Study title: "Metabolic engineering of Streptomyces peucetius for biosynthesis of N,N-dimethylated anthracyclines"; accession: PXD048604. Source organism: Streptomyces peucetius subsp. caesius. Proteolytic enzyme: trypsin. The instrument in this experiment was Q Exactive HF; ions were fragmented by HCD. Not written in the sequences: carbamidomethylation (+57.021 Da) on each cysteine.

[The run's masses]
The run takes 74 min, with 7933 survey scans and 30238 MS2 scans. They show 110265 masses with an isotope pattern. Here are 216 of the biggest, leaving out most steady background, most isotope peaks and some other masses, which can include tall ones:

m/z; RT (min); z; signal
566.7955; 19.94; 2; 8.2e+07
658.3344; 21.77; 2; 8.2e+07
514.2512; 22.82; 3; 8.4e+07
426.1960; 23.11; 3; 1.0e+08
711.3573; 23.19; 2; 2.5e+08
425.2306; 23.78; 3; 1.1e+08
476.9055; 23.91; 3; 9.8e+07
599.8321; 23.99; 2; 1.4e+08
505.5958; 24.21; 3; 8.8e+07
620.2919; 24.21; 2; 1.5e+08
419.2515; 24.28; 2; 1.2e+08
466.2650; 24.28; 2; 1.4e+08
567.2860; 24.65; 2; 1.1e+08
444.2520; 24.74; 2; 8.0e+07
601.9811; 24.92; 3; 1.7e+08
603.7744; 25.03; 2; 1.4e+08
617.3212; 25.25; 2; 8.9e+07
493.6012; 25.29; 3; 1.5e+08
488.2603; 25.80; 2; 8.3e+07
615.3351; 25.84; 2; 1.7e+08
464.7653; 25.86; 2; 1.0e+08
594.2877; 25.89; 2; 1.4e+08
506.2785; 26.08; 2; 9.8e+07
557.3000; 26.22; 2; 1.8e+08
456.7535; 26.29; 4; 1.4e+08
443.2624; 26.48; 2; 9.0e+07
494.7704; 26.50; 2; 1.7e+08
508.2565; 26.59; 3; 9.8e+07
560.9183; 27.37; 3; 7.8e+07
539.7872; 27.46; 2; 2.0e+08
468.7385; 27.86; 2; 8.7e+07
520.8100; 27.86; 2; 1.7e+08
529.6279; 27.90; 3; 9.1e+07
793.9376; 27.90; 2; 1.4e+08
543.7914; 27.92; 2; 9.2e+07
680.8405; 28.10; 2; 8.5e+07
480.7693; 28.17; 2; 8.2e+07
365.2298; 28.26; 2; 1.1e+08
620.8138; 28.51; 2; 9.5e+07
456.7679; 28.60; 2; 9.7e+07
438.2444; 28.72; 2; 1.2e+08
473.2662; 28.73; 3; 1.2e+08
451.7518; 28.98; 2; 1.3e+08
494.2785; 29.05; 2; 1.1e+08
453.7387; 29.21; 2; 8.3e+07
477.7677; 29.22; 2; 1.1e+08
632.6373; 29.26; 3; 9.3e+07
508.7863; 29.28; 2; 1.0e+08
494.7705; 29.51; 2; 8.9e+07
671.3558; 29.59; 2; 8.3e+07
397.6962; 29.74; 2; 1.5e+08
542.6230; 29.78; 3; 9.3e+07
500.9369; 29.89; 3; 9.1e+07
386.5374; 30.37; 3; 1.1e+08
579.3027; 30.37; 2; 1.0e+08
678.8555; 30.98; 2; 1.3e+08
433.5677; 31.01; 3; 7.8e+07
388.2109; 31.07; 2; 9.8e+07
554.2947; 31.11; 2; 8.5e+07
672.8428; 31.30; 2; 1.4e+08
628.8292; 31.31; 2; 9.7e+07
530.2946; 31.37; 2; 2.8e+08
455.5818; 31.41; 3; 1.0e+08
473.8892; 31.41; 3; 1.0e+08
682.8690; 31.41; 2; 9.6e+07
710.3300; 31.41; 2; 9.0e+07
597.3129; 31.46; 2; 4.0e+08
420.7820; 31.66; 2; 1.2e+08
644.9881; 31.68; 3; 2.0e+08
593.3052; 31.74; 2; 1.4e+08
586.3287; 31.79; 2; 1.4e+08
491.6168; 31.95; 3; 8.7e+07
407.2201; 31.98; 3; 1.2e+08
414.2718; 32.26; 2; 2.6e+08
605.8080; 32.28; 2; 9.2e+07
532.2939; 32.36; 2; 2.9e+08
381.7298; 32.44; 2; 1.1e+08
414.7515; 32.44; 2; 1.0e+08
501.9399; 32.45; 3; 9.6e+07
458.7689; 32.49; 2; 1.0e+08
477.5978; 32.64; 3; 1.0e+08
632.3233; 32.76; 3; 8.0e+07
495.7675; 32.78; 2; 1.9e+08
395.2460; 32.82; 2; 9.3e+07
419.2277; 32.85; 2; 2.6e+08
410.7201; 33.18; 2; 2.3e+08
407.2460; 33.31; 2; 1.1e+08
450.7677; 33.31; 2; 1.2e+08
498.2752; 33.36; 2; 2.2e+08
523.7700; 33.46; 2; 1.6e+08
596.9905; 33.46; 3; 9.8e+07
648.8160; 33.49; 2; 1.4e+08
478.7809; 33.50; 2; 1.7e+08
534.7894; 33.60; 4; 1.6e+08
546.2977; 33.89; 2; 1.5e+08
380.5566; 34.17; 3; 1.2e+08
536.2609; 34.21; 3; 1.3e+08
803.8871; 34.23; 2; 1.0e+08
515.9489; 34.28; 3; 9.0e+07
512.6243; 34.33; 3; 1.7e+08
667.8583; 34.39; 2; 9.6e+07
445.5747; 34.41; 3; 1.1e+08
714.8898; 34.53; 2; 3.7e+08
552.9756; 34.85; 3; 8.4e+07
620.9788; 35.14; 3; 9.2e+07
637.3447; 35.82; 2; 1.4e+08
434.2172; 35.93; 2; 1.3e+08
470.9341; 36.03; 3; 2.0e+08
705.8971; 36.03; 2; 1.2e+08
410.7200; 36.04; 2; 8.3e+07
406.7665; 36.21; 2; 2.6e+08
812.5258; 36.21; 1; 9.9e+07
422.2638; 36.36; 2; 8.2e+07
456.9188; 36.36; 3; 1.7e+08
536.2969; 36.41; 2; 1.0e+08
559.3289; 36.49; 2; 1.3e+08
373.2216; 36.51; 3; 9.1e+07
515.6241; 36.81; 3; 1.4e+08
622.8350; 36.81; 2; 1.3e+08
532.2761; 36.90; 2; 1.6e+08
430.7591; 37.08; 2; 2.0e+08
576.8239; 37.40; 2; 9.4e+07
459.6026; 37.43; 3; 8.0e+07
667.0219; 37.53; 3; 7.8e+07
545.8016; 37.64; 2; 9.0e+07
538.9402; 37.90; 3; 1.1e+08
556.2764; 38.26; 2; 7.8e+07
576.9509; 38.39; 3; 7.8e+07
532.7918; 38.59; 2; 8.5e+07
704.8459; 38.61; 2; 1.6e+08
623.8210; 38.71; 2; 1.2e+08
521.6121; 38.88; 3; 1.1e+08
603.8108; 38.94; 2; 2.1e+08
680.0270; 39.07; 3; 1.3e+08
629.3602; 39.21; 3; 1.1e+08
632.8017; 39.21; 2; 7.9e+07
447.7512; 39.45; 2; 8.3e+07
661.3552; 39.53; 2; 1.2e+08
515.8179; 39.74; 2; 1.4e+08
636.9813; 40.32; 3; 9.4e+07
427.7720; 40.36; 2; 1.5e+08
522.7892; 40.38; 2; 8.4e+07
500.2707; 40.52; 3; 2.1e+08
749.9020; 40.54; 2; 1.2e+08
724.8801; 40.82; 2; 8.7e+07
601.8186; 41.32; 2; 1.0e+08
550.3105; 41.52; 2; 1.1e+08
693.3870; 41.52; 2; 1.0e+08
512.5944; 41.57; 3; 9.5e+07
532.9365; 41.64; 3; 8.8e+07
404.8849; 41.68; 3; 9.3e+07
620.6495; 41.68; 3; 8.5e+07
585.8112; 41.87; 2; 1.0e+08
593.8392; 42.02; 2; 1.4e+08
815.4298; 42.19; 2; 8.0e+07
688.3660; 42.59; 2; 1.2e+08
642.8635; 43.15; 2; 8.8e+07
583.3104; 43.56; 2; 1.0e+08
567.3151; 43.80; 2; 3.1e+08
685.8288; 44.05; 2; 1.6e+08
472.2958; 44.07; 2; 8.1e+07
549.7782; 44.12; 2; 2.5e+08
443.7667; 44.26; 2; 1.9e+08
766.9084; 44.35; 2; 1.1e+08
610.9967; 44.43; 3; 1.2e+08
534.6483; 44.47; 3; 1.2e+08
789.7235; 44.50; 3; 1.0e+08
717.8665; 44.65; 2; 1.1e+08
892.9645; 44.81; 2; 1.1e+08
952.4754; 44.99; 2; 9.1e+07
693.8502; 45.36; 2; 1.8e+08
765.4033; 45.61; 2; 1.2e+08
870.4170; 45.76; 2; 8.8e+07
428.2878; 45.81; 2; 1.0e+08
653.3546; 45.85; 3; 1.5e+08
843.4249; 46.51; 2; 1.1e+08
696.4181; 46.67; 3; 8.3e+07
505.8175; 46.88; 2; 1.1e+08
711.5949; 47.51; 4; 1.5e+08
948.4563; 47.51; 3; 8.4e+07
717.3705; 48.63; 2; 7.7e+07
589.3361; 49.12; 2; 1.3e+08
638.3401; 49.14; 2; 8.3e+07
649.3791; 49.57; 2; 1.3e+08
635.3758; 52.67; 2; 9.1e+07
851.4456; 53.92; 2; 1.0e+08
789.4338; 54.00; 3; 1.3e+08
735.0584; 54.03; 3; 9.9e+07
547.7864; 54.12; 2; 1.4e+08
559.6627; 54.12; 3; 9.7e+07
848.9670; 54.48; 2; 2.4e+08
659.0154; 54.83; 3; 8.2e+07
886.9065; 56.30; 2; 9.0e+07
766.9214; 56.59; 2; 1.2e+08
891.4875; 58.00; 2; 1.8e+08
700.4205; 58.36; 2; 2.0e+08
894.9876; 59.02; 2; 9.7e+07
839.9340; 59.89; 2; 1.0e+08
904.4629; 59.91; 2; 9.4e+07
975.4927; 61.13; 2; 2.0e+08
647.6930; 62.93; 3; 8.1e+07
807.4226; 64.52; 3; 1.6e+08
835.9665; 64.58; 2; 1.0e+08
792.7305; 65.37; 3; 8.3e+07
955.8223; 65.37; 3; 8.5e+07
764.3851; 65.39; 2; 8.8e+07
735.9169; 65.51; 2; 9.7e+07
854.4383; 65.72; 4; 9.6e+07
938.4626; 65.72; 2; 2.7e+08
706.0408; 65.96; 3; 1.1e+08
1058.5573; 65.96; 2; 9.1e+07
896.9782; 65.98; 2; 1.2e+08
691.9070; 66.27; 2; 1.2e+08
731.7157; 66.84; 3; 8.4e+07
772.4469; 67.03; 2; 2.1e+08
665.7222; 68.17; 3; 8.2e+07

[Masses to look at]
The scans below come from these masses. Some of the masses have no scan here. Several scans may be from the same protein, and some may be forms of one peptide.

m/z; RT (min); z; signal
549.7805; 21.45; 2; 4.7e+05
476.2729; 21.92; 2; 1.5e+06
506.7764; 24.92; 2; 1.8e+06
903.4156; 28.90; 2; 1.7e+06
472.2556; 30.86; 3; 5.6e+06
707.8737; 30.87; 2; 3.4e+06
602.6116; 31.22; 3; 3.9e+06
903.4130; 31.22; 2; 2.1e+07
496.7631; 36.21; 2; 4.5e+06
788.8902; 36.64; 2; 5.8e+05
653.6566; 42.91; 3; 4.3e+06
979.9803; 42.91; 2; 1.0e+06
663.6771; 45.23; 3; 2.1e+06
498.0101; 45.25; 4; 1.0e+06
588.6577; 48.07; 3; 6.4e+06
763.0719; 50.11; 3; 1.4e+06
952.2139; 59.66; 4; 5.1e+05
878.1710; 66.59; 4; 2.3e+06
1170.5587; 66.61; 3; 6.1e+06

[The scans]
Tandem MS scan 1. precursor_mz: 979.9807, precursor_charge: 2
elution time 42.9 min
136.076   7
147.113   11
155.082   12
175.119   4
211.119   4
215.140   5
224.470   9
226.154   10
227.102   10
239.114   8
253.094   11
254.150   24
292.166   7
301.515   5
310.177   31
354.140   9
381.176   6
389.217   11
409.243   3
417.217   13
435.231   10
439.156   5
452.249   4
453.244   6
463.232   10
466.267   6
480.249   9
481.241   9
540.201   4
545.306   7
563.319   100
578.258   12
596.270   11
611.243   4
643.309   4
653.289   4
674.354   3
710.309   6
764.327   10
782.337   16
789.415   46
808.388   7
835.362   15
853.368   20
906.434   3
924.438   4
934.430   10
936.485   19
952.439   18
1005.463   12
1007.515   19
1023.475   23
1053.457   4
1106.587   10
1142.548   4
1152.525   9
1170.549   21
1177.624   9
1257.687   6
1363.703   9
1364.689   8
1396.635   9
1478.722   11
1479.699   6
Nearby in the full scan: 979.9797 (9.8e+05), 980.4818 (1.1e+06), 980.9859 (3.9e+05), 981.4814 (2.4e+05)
Fragment ions: [(147.113, "y1"), (310.177, "y2"), (409.243, "y3"), (466.267, "y4"), (563.319, "y5"), (789.415, "y7"), (936.485, "y8"), (1007.515, "y9"), (1106.587, "y10"), (1177.624, "y11"), (1363.703, "y13"), (1478.722, "y14"), (808.388, "y15 2+"), (481.241, "b4"), (596.270, "b5"), (653.289, "b6"), (782.337, "b7"), (853.368, "b8"), (952.439, "b9"), (1023.475, "b10"), (1170.549, "b11"), (1396.635, "b13"), (292.166, "y2-H2O"), (674.354, "y6-H2O"), (463.232, "b4-H2O"), (578.258, "b5-H2O"), (764.327, "b7-H2O"), (835.362, "b8-H2O"), (934.430, "b9-H2O"), (1005.463, "b10-H2O"), (1152.525, "b11-H2O"), (215.140, "a2"), (453.244, "a4"), (924.438, "a9"), (1142.548, "a11"), (155.082, "int(PG)"), (211.119, "int(TH-CO)"), (227.102, "int(PE)"), (239.114, "int(TH)"), (253.094, "int(HD)"), (254.150, "int(PGV)"), (354.140, "int(THD)"), (381.176, "int(PEPG)"), (389.217, "int(AVAF)"), (439.156, "int(HDGE)"), (480.249, "int(PEPGV)"), (643.309, "int(PEPGVY)"), (136.076, "Imm-Y")]
Best candidate: ELTHDGEAVAFPEPGVYK (99%)

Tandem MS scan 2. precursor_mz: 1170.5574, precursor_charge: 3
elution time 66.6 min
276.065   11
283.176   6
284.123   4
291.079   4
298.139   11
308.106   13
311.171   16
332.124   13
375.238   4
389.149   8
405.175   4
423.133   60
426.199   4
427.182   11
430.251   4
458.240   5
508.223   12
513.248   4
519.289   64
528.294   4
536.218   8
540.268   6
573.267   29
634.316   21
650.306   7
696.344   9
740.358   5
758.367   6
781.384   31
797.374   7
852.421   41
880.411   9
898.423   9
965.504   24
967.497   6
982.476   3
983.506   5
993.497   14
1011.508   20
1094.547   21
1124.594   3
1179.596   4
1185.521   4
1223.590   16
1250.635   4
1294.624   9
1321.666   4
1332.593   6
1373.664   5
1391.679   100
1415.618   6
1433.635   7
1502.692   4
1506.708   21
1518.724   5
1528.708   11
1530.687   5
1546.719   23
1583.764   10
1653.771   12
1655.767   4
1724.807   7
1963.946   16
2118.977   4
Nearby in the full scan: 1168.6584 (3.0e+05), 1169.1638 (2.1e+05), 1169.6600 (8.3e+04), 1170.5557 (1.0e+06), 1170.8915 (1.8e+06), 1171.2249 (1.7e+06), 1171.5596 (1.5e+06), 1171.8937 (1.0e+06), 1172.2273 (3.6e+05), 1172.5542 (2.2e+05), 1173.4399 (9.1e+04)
Fragment ions: [(375.238, "y3"), (519.289, "y5"), (634.316, "y6"), (781.384, "y7"), (852.421, "y8"), (965.504, "y9"), (1094.547, "y10"), (1223.590, "y11"), (1294.624, "y12"), (1391.679, "y13"), (696.344, "y13 2+"), (1506.708, "y14"), (1653.771, "y15"), (1724.807, "y16"), (898.423, "y17 2+"), (1963.946, "y19"), (982.476, "y19 2+"), (308.106, "b2"), (423.133, "b3"), (536.218, "b4"), (1185.521, "b10"), (1332.593, "b11"), (1433.635, "b12"), (1546.719, "b13"), (2118.977, "b19"), (1373.664, "y13-H2O"), (1415.618, "b12-H2O"), (1528.708, "b13-H2O"), (508.223, "a4"), (1518.724, "a13"), (276.065, "int(CD)"), (284.123, "int(DPA)"), (298.139, "int(PAE)"), (311.171, "int(PAAA)"), (389.149, "int(CDL)"), (405.175, "int(AAFD)"), (427.182, "int(PAEE)"), (458.240, "int(PAAAF)"), (513.248, "int(PGVMQ)"), (540.268, "int(PAEEL)"), (573.267, "int(PAAAFD)"), (650.306, "int(PGVMQH)")]
Best candidate: FCDLPGVMQHFTIPAAAFDPAEELAFDGSSIR (99%)

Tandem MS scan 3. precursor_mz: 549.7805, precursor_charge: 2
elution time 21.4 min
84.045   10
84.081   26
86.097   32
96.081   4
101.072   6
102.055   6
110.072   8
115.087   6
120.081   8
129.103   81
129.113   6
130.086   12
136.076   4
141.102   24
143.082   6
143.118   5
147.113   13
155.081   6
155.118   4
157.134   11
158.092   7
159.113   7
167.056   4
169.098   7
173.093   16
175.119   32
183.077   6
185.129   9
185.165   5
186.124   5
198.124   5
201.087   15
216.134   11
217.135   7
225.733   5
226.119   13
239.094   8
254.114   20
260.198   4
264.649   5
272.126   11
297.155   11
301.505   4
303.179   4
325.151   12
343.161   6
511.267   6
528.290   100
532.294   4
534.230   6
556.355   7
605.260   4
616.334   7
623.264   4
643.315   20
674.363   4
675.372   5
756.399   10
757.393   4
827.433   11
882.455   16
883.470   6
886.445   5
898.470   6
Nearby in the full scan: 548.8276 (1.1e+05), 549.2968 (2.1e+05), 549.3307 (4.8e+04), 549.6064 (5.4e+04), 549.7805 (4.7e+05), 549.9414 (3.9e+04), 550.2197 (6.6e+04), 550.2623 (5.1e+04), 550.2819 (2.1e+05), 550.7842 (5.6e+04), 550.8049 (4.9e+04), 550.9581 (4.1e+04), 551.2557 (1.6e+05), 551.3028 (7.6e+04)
Fragment ions: [(175.119, "y1"), (303.179, "y2"), (528.290, "y4"), (643.315, "y5"), (756.399, "y6"), (827.433, "y7"), (898.470, "y8"), (201.087, "b2"), (272.126, "b3"), (343.161, "b4"), (158.092, "y1-NH3"), (511.267, "y4-NH3"), (183.077, "b2-H2O"), (254.114, "b3-H2O"), (325.151, "b4-H2O"), (102.055, "a1"), (173.093, "a2"), (115.087, "int(AA-CO)"), (143.082, "int(AA)"), (157.134, "int(AI-CO)"), (185.129, "int(AI)"), (198.124, "int(PQ-CO)"), (226.119, "int(PQ)"), (84.045, "Imm-E-H2O"), (86.097, "Imm-L/I"), (101.072, "Imm-Q"), (129.113, "Imm-R")]
Best candidate: EAAAIDPQQR (99%)

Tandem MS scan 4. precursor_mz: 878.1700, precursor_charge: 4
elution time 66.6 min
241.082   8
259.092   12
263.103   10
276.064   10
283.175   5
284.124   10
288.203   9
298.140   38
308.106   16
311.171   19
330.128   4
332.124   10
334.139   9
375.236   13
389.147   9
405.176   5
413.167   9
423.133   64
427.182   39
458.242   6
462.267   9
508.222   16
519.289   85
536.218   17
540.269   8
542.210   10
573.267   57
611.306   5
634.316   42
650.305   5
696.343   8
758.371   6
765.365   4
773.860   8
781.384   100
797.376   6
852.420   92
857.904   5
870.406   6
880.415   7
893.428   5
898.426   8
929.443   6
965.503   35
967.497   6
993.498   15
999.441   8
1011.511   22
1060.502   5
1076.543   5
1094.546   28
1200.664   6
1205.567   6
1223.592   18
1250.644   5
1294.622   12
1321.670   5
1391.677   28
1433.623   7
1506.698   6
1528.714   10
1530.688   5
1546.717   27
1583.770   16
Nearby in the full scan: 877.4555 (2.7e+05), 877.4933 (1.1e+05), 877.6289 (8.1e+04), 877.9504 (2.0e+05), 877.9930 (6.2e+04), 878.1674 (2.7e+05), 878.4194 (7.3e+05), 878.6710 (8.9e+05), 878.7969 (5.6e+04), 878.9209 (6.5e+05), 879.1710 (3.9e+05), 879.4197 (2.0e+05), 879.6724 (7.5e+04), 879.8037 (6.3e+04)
The same neutral mass as scan 2, at another charge and at about the same time. Shared peaks include that scan's y9, y10, y11, y12, y13, y13 2+, y14 and y17 2+.
Fragment ions: [(288.203, "y2"), (375.236, "y3"), (462.267, "y4"), (519.289, "y5"), (634.316, "y6"), (781.384, "y7"), (852.420, "y8"), (965.503, "y9"), (1094.546, "y10"), (1223.592, "y11"), (1294.622, "y12"), (1391.677, "y13"), (696.343, "y13 2+"), (1506.698, "y14"), (898.426, "y17 2+"), (308.106, "b2"), (423.133, "b3"), (536.218, "b4"), (1433.623, "b12"), (1546.717, "b13"), (773.860, "b13 2+"), (857.904, "b15 2+"), (893.428, "b16 2+"), (1076.543, "y10-H2O"), (1205.567, "y11-H2O"), (1528.714, "b13-H2O"), (508.222, "a4"), (241.082, "int(EE-H2O)"), (259.092, "int(EE)"), (263.103, "int(FD)"), (276.064, "int(CD)"), (284.124, "int(DPA)"), (298.140, "int(PAE)"), (311.171, "int(PAAA)"), (330.128, "int(AEE)"), (334.139, "int(AFD)"), (389.147, "int(CDL)"), (405.176, "int(AAFD)"), (413.167, "int(DPAE)"), (427.182, "int(PAEE)"), (458.242, "int(PAAAF)"), (540.269, "int(PAEEL)"), (573.267, "int(PAAAFD)"), (611.306, "int(PAEELA)"), (650.305, "int(PGVMQH)")]
Best candidate: FCDLPGVMQHFTIPAAAFDPAEELAFDGSSIR (99%)

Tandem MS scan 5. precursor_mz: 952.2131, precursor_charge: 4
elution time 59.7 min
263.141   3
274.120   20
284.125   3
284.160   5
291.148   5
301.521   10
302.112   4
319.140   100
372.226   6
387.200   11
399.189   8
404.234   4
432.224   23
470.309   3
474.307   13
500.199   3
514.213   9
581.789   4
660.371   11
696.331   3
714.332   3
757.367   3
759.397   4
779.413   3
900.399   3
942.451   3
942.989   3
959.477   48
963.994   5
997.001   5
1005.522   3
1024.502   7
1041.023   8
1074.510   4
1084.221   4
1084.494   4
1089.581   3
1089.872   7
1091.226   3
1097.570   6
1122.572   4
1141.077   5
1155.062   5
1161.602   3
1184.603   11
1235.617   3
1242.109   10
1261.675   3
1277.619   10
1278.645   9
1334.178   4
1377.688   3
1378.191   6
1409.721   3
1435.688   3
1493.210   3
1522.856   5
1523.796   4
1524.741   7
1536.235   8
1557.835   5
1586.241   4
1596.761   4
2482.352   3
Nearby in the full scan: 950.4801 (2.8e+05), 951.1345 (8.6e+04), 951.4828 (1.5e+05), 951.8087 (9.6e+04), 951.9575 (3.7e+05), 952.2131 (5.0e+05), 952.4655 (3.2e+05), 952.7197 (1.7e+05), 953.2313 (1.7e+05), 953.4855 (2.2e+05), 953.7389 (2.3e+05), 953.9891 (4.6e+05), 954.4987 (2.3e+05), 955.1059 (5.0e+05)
Fragment ions: none
Best candidate: unassigned

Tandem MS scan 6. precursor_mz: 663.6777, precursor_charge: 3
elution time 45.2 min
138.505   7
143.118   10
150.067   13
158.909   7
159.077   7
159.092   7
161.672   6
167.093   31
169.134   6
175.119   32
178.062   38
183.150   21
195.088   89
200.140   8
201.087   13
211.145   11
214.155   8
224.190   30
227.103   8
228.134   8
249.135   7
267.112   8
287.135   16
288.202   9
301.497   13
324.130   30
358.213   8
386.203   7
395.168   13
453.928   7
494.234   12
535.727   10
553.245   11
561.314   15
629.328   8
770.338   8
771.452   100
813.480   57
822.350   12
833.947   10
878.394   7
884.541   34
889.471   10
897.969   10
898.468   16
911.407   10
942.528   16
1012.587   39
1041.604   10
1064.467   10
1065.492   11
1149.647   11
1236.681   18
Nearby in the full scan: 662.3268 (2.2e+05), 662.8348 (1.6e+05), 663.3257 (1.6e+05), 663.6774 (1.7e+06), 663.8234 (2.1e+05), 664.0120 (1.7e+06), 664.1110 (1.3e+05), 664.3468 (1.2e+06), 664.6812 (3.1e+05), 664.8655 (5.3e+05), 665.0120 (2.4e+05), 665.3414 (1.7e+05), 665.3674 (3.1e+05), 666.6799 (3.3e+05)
Fragment ions: [(175.119, "y1"), (561.314, "y4"), (771.452, "y6"), (884.541, "y7"), (1012.587, "y8"), (1149.647, "y9"), (1236.681, "y10"), (897.969, "y15 2+"), (195.088, "b2"), (324.130, "b3"), (395.168, "b4"), (494.234, "b5"), (553.245, "b10 2+"), (358.213, "y3-NH3"), (822.350, "b8-H2O"), (167.093, "a2"), (183.150, "int(LP-CO)"), (201.087, "int(EA)"), (211.145, "int(LP)"), (159.092, "Imm-W"), (898.468, "y15 2+ iso1")]
Best candidate: GHEAVCVSHQLPIWTVR (99%)

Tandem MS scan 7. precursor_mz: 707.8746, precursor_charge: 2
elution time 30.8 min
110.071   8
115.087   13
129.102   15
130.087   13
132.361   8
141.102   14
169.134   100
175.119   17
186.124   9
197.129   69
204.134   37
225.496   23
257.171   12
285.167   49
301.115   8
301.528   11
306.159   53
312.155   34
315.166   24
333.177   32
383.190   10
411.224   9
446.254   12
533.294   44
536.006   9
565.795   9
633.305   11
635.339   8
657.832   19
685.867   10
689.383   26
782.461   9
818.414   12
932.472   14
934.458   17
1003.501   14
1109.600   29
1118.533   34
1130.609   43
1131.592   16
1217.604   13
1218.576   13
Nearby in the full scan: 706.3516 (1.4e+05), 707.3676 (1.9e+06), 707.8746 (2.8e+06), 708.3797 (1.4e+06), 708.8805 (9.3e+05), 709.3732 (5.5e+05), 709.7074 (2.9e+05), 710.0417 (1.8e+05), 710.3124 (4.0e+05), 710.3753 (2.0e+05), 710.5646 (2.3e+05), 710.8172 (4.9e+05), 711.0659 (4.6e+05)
Fragment ions: [(175.119, "y1"), (306.159, "y2"), (633.305, "y5"), (934.458, "y8"), (1130.609, "y10"), (565.795, "y10 2+"), (285.167, "b3"), (782.461, "b8"), (1109.600, "b11"), (635.339, "y11-NH3 2+"), (257.171, "a3")]
Best candidate: AGRPVSLTPTEMR (90%)

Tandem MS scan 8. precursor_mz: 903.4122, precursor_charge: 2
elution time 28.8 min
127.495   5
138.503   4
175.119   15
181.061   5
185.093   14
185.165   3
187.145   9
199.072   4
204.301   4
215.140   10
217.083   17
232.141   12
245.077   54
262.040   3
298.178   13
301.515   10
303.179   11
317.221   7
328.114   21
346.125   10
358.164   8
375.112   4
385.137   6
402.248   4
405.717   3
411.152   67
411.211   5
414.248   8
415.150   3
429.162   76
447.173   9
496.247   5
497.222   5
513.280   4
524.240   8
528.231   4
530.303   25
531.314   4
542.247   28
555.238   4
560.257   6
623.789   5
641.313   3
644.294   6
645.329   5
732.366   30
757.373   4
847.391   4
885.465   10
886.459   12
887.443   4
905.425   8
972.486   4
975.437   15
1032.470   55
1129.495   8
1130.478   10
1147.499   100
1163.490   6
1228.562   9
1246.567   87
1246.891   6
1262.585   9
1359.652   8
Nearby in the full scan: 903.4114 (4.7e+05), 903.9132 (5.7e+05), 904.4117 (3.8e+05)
Fragment ions: [(175.119, "y1"), (232.141, "y2"), (303.179, "y3"), (402.248, "y4"), (530.303, "y5"), (645.329, "y6"), (732.366, "y7"), (847.391, "y8"), (1032.470, "y11"), (1147.499, "y12"), (1246.567, "y13"), (623.789, "y13 2+"), (1359.652, "y14"), (245.077, "b2"), (346.125, "b3"), (447.173, "b4"), (560.257, "b5"), (513.280, "y5-NH3"), (1129.495, "y12-H2O"), (1130.478, "y12-NH3"), (1228.562, "y13-H2O"), (328.114, "b3-H2O"), (429.162, "b4-H2O"), (542.247, "b5-H2O"), (641.313, "b6-H2O"), (217.083, "a2"), (187.145, "int(TI-CO)"), (215.140, "int(TI)")]
Best candidate: DETTIVDGAGDSDQVAGR (99%)

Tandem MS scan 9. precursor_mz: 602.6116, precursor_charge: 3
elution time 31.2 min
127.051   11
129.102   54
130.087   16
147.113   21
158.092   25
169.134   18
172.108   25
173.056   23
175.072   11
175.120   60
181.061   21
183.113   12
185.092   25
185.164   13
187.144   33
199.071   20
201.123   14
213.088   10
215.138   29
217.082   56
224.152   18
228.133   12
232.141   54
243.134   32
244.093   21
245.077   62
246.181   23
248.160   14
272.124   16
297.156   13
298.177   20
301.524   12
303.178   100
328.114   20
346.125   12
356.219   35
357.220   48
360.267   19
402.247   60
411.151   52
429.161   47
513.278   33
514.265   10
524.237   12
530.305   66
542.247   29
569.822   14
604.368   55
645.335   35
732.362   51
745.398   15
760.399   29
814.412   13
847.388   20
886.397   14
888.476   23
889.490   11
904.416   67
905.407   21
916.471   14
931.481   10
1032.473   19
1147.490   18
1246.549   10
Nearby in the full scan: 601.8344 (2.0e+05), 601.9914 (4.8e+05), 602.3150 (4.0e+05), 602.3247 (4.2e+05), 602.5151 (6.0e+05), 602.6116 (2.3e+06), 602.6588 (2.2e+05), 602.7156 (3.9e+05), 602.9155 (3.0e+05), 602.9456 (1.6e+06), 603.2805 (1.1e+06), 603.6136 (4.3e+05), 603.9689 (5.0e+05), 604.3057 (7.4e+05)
Same neutral mass as scan 8, in a different charge state, but 2 min later. Recurring here: that scan's y4, y5, y6, y7, y8, y11, y12 and y13.
Fragment ions: [(175.120, "y1"), (232.141, "y2"), (303.178, "y3"), (402.247, "y4"), (530.305, "y5"), (645.335, "y6"), (732.362, "y7"), (847.388, "y8"), (904.416, "y9"), (1032.473, "y11"), (1147.490, "y12"), (1246.549, "y13"), (245.077, "b2"), (346.125, "b3"), (158.092, "y1-NH3"), (513.278, "y5-NH3"), (886.397, "y9-H2O"), (328.114, "b3-H2O"), (429.161, "b4-H2O"), (542.247, "b5-H2O"), (217.082, "a2"), (173.056, "int(DG)"), (187.144, "int(TI-CO)"), (215.138, "int(TI)"), (228.133, "int(QV)"), (244.093, "int(DQ)"), (272.124, "int(VDG)")]
Best candidate: DETTIVDGAGDSDQVAGR (99%)

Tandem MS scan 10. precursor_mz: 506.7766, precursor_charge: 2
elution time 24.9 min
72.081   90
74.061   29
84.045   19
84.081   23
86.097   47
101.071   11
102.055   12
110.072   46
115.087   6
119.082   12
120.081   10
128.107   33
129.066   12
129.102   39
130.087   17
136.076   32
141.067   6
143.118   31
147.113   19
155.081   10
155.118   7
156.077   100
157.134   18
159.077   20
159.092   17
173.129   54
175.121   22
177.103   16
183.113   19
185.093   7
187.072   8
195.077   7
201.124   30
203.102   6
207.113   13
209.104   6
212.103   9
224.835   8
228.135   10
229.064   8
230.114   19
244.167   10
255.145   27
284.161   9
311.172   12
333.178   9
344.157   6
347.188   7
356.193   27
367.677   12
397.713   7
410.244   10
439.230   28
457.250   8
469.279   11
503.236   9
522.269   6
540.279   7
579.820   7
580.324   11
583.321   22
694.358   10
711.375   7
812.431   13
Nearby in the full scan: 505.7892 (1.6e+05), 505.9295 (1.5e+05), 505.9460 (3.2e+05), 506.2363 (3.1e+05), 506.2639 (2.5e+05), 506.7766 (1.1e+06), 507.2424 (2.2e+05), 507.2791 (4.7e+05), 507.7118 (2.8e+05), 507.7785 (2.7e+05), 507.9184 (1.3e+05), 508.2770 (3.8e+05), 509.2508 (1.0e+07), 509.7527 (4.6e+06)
Fragment ions: [(147.113, "y1"), (159.077, "b2"), (230.114, "b3"), (540.279, "b7"), (129.102, "y1-H2O"), (130.087, "y1-NH3"), (201.124, "y2-NH3"), (141.067, "b2-H2O"), (212.103, "b3-H2O"), (522.269, "b7-H2O"), (74.061, "a1"), (84.081, "Imm-K-NH3")]
Best candidate: TGAAAAPSAPAK (50%)

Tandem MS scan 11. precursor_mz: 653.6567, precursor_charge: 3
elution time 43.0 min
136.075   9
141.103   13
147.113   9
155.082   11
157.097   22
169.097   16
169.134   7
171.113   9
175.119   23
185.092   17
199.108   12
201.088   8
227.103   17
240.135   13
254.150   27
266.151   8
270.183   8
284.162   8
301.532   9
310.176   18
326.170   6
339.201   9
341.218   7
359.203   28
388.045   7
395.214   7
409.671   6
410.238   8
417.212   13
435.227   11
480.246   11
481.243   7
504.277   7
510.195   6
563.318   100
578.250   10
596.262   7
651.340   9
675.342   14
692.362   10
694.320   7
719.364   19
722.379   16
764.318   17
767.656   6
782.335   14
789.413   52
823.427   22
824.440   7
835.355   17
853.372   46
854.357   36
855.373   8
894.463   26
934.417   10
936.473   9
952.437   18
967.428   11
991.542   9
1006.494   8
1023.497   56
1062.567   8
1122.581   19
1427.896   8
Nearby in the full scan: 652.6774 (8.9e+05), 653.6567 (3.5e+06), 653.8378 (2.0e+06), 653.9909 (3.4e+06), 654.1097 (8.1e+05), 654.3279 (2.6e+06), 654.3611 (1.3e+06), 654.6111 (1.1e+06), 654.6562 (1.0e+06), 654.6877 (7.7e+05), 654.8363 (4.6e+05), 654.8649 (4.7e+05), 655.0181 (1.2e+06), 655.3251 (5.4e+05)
The same neutral mass as scan 1, at another charge and at about the same time. Recurring here: scan 1's b7, b8, b9, y1, y2, y5, y7 and y8.
Fragment ions: [(147.113, "y1"), (310.176, "y2"), (563.318, "y5"), (692.362, "y6"), (789.413, "y7"), (395.214, "y7 2+"), (936.473, "y8"), (481.243, "b4"), (596.262, "b5"), (782.335, "b7"), (853.372, "b8"), (952.437, "b9"), (675.342, "y6-NH3"), (326.170, "b3-H2O"), (578.250, "b5-H2O"), (764.318, "b7-H2O"), (835.355, "b8-H2O"), (934.417, "b9-H2O"), (254.150, "int(PGV)"), (417.212, "int(PGVY)"), (480.246, "int(PEPGV)"), (136.075, "Imm-Y")]
Best candidate: ELTHDGEAVAFPEPGVYK (99%)

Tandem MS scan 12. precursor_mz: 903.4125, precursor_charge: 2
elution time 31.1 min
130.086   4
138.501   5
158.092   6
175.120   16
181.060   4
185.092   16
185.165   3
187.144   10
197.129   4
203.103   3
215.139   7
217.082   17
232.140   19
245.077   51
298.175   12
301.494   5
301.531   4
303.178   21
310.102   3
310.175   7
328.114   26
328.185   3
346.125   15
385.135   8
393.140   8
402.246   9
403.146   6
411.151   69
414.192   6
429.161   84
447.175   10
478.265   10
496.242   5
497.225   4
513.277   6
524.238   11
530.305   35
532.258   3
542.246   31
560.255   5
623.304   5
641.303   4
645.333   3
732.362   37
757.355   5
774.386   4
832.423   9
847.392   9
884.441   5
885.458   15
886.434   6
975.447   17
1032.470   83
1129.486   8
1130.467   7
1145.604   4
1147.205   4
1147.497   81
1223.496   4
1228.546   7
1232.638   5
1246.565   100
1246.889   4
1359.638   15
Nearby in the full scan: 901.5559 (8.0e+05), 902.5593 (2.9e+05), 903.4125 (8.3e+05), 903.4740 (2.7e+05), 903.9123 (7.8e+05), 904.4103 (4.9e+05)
The same precursor as scan 8, but 2 min later. Recurring here: scan 8's y5, y6, y7, y8, y11, y12, y13 and y14.
Fragment ions: [(175.120, "y1"), (232.140, "y2"), (303.178, "y3"), (402.246, "y4"), (530.305, "y5"), (645.333, "y6"), (732.362, "y7"), (847.392, "y8"), (975.447, "y10"), (1032.470, "y11"), (1147.497, "y12"), (1246.565, "y13"), (1359.638, "y14"), (245.077, "b2"), (346.125, "b3"), (447.175, "b4"), (560.255, "b5"), (158.092, "y1-NH3"), (513.277, "y5-NH3"), (1129.486, "y12-H2O"), (1130.467, "y12-NH3"), (1228.546, "y13-H2O"), (328.114, "b3-H2O"), (429.161, "b4-H2O"), (542.246, "b5-H2O"), (217.082, "a2"), (532.258, "a5"), (185.092, "int(TT-H2O)"), (187.144, "int(TI-CO)"), (197.129, "int(TI-H2O)"), (203.103, "int(TT)"), (215.139, "int(TI)"), (328.185, "int(IVD)")]
Best candidate: DETTIVDGAGDSDQVAGR (99%)

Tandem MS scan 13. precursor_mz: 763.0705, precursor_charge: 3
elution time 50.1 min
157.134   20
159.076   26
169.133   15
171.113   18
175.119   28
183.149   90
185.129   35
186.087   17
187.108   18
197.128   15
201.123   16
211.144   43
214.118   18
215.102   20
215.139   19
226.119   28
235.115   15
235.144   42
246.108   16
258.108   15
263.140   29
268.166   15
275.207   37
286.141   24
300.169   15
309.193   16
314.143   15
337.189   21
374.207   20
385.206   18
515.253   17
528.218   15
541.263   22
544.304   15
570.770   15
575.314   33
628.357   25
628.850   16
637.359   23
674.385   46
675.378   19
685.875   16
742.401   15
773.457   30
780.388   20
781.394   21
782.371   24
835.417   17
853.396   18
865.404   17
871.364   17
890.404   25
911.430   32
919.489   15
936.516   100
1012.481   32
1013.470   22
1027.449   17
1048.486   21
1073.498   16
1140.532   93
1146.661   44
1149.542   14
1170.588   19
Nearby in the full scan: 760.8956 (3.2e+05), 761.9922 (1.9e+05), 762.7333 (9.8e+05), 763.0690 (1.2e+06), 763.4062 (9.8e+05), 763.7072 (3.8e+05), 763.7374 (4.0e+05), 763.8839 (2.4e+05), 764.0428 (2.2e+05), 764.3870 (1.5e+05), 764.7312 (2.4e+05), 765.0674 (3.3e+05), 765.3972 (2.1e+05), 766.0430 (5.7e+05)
Fragment ions: none
Best candidate: unidentified

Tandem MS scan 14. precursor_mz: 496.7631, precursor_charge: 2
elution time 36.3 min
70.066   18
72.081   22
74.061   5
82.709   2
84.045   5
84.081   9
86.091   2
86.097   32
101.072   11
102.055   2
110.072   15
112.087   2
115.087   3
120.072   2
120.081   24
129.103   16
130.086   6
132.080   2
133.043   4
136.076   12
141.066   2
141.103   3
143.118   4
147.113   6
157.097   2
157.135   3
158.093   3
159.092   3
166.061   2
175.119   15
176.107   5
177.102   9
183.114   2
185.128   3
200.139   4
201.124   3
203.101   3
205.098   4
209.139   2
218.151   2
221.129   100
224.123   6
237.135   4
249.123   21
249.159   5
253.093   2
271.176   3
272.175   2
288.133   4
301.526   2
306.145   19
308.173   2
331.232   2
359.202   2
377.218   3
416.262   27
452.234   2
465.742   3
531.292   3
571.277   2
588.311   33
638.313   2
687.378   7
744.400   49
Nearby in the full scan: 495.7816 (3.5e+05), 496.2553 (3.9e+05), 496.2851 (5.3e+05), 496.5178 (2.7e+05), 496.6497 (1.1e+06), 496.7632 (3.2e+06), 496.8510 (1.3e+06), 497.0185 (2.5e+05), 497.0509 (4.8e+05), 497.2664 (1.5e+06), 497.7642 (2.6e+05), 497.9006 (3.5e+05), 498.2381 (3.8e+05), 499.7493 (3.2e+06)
Fragment ions: [(175.119, "y1"), (416.262, "y4"), (531.292, "y5"), (588.311, "y6"), (687.378, "y7"), (744.400, "y8"), (249.123, "b2"), (306.145, "b3"), (158.093, "y1-NH3"), (271.176, "y2-NH3"), (288.133, "b3-H2O"), (74.061, "a1"), (221.129, "a2"), (129.103, "int(GV-CO)"), (157.097, "int(GV)"), (157.135, "int(AL-CO)"), (177.102, "int(FG-CO)"), (185.128, "int(AL)"), (205.098, "int(FG)"), (72.081, "Imm-V"), (86.097, "Imm-L/I"), (112.087, "Imm-R-NH3"), (120.081, "Imm-F")]
Best candidate: TFGVGDGALR (99%)

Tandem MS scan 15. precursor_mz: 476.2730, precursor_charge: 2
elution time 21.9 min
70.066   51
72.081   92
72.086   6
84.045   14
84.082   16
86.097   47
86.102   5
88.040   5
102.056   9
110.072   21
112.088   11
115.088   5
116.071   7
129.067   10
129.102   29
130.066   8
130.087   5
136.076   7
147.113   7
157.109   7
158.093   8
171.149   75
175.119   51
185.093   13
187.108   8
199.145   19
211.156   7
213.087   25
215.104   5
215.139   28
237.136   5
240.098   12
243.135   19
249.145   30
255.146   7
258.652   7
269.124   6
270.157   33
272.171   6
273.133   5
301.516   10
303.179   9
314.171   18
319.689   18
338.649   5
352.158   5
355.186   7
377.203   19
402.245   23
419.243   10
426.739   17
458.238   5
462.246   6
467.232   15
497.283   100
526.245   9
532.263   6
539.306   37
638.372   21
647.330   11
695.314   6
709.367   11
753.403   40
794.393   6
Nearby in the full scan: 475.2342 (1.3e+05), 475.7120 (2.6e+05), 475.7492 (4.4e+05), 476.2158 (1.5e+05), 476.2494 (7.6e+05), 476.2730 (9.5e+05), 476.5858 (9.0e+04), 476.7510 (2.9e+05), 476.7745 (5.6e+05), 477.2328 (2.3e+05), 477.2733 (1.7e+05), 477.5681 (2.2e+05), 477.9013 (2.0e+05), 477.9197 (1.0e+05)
Fragment ions: [(175.119, "y1"), (303.179, "y2"), (402.245, "y3"), (539.306, "y4"), (270.157, "y4 2+"), (638.372, "y5"), (319.689, "y5 2+"), (753.403, "y6"), (377.203, "y6 2+"), (426.739, "y7 2+"), (199.145, "b2"), (314.171, "b3"), (157.109, "y1-H2O"), (158.093, "y1-NH3"), (171.149, "a2"), (187.108, "int(VD-CO)"), (215.104, "int(VD)"), (237.136, "int(VH)"), (72.081, "Imm-V"), (84.045, "Imm-Q-NH3"), (88.040, "Imm-D"), (110.072, "Imm-H"), (112.088, "Imm-R-NH3")]
Best candidate: VVDVHVQR (99%)

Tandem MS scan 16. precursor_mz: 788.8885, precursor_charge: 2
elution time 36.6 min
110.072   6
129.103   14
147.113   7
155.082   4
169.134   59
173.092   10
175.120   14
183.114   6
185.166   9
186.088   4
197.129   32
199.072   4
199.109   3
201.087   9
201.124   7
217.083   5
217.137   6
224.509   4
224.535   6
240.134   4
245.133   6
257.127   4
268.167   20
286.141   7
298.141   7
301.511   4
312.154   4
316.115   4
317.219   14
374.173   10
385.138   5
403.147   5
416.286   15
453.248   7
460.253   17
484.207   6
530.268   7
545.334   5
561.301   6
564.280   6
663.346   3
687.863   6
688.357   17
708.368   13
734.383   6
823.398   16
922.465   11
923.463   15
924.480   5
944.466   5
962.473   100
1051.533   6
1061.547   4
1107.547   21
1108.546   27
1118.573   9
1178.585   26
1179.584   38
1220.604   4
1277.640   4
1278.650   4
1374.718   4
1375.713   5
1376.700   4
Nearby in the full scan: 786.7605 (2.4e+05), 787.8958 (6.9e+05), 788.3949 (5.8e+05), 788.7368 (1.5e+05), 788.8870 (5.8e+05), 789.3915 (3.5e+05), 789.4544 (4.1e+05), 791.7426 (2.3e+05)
Fragment ions: [(175.120, "y1"), (564.280, "y6"), (663.346, "y7"), (734.383, "y8"), (962.473, "y10"), (1061.547, "y11"), (1118.573, "y12"), (201.124, "b2"), (944.466, "y10-H2O"), (183.114, "b2-H2O"), (312.154, "b3-H2O"), (286.141, "int(EGV)"), (316.115, "int(EEG)"), (403.147, "int(SEEG)")]
Best candidate: LSEEGVPMAVASGSSR (99%)

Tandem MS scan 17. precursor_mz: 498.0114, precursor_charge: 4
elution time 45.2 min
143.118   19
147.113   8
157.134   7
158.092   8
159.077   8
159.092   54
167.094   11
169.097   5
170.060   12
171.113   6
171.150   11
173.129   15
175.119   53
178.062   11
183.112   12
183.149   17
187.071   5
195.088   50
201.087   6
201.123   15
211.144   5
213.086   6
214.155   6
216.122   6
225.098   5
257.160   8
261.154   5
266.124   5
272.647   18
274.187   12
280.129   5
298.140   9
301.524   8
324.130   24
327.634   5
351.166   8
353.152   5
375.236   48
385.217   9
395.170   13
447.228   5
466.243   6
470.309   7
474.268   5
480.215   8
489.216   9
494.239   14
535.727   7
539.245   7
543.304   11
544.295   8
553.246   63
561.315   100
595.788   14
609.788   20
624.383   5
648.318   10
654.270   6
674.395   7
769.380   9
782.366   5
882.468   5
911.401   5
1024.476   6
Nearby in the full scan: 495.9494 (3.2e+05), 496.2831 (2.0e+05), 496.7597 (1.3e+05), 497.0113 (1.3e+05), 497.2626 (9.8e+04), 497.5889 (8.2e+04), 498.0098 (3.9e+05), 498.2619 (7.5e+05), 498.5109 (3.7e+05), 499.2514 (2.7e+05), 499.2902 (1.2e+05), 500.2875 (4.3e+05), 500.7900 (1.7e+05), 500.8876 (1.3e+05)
The same neutral mass as scan 6, at another charge and at about the same time. The peaks in common include scan 6's b2, b3, b4, b5, b10 2+, y1 and y4.
Fragment ions: [(175.119, "y1"), (274.187, "y2"), (375.236, "y3"), (561.315, "y4"), (674.395, "y5"), (195.088, "b2"), (324.130, "b3"), (395.170, "b4"), (494.239, "b5"), (654.270, "b6"), (327.634, "b6 2+"), (489.216, "b9 2+"), (553.246, "b10 2+"), (609.788, "b11 2+"), (158.092, "y1-NH3"), (257.160, "y2-NH3"), (543.304, "y4-H2O"), (544.295, "y4-NH3"), (272.647, "y4-NH3 2+"), (480.215, "b9-H2O 2+"), (167.094, "a2"), (466.243, "a5"), (143.118, "int(AV-CO)"), (171.113, "int(AV)"), (173.129, "int(TV-CO)"), (183.112, "int(TV-H2O)"), (183.149, "int(LP-CO)"), (201.087, "int(EA)"), (201.123, "int(TV)"), (211.144, "int(LP)"), (225.098, "int(SH)"), (266.124, "int(HQ)"), (159.092, "Imm-W")]
Best candidate: GHEAVCVSHQLPIWTVR (99%)

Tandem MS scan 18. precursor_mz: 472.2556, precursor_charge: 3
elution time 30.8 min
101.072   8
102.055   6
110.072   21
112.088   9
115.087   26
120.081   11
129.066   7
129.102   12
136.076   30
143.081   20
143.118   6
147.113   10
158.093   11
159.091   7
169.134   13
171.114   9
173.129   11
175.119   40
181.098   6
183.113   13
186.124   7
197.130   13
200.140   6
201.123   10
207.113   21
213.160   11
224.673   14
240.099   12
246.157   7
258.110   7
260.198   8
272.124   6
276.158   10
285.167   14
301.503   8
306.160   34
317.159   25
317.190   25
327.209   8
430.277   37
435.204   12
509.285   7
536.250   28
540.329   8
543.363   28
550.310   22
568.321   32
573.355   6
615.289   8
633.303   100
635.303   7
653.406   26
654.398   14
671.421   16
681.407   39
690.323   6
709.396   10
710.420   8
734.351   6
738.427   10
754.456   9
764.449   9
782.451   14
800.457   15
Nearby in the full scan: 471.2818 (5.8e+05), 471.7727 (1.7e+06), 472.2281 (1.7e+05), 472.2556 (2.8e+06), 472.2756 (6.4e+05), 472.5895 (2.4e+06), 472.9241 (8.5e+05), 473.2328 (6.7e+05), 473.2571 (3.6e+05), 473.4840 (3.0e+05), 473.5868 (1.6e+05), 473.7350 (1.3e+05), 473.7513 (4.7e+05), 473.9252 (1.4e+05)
Same neutral mass as scan 7, at another charge and at about the same time. The peaks in common include scan 7's b3, b8, y1, y2 and y5.
Fragment ions: [(175.119, "y1"), (306.160, "y2"), (435.204, "y3"), (536.250, "y4"), (633.303, "y5"), (317.159, "y5 2+"), (734.351, "y6"), (129.066, "b2"), (285.167, "b3"), (568.321, "b6"), (681.407, "b7"), (782.451, "b8"), (158.093, "y1-NH3"), (615.289, "y5-H2O"), (550.310, "b6-H2O"), (764.449, "b8-H2O"), (101.072, "a2"), (540.329, "a6"), (653.406, "a7"), (754.456, "a8"), (169.134, "int(PV-CO)"), (173.129, "int(SL-CO)"), (183.113, "int(SL-H2O)"), (197.130, "int(PV)"), (201.123, "int(SL)"), (102.055, "Imm-E"), (112.088, "Imm-R-NH3")]
Best candidate: AGRPVSLTPTEMR (99%)
Probably mixed in: AAEQLLAAR (2+), giving b2 143.081, y2 246.157, b3 272.124, y4 430.277, y5 543.363, y6 671.421

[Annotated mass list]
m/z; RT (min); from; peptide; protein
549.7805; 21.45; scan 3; EAAAIDPQQR; -
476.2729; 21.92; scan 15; VVDVHVQR; Response regulator transcription factor (A0ABY6ICE2)
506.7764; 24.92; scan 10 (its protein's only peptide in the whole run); TGAAAAPSAPAK (uncertain); Polymorphic toxin-type HINT domain-containing protein (A0ABY6IBV0), if the peptide is right (rests on one peptide)
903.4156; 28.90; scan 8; DETTIVDGAGDSDQVAGR; -
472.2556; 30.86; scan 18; AGRPVSLTPTEMR; Response regulator transcription factor (A0ABY6ICE2)
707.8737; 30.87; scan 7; AGRPVSLTPTEMR; Response regulator transcription factor (A0ABY6ICE2)
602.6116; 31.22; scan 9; DETTIVDGAGDSDQVAGR; -
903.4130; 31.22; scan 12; DETTIVDGAGDSDQVAGR; -
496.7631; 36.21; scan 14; TFGVGDGALR; Histidine phosphatase family protein (A0ABY6II88)
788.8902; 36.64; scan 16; LSEEGVPMAVASGSSR; -
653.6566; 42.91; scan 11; ELTHDGEAVAFPEPGVYK; -
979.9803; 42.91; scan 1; ELTHDGEAVAFPEPGVYK; -
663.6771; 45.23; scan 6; GHEAVCVSHQLPIWTVR; Histidine phosphatase family protein (A0ABY6II88)
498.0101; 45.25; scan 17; GHEAVCVSHQLPIWTVR; Histidine phosphatase family protein (A0ABY6II88)
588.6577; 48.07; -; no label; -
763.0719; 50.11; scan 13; no label; -
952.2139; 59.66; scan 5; no label; -
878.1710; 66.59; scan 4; FCDLPGVMQHFTIPAAAFDPAEELAFDGSSIR; -
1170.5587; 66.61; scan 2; FCDLPGVMQHFTIPAAAFDPAEELAFDGSSIR; -

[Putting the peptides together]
- Scans 6, 14 and 17: 2 peptides of Histidine phosphatase family protein (OGH68_20990, A0ABY6II88). These scans cover residues 85-94 and 134-150 of its 215 residues.
- Scans 7, 15 and 18: 2 peptides of Response regulator transcription factor (OGH68_20605, A0ABY6ICE2). These scans cover residues 160-172 and 205-212 of its 234 residues.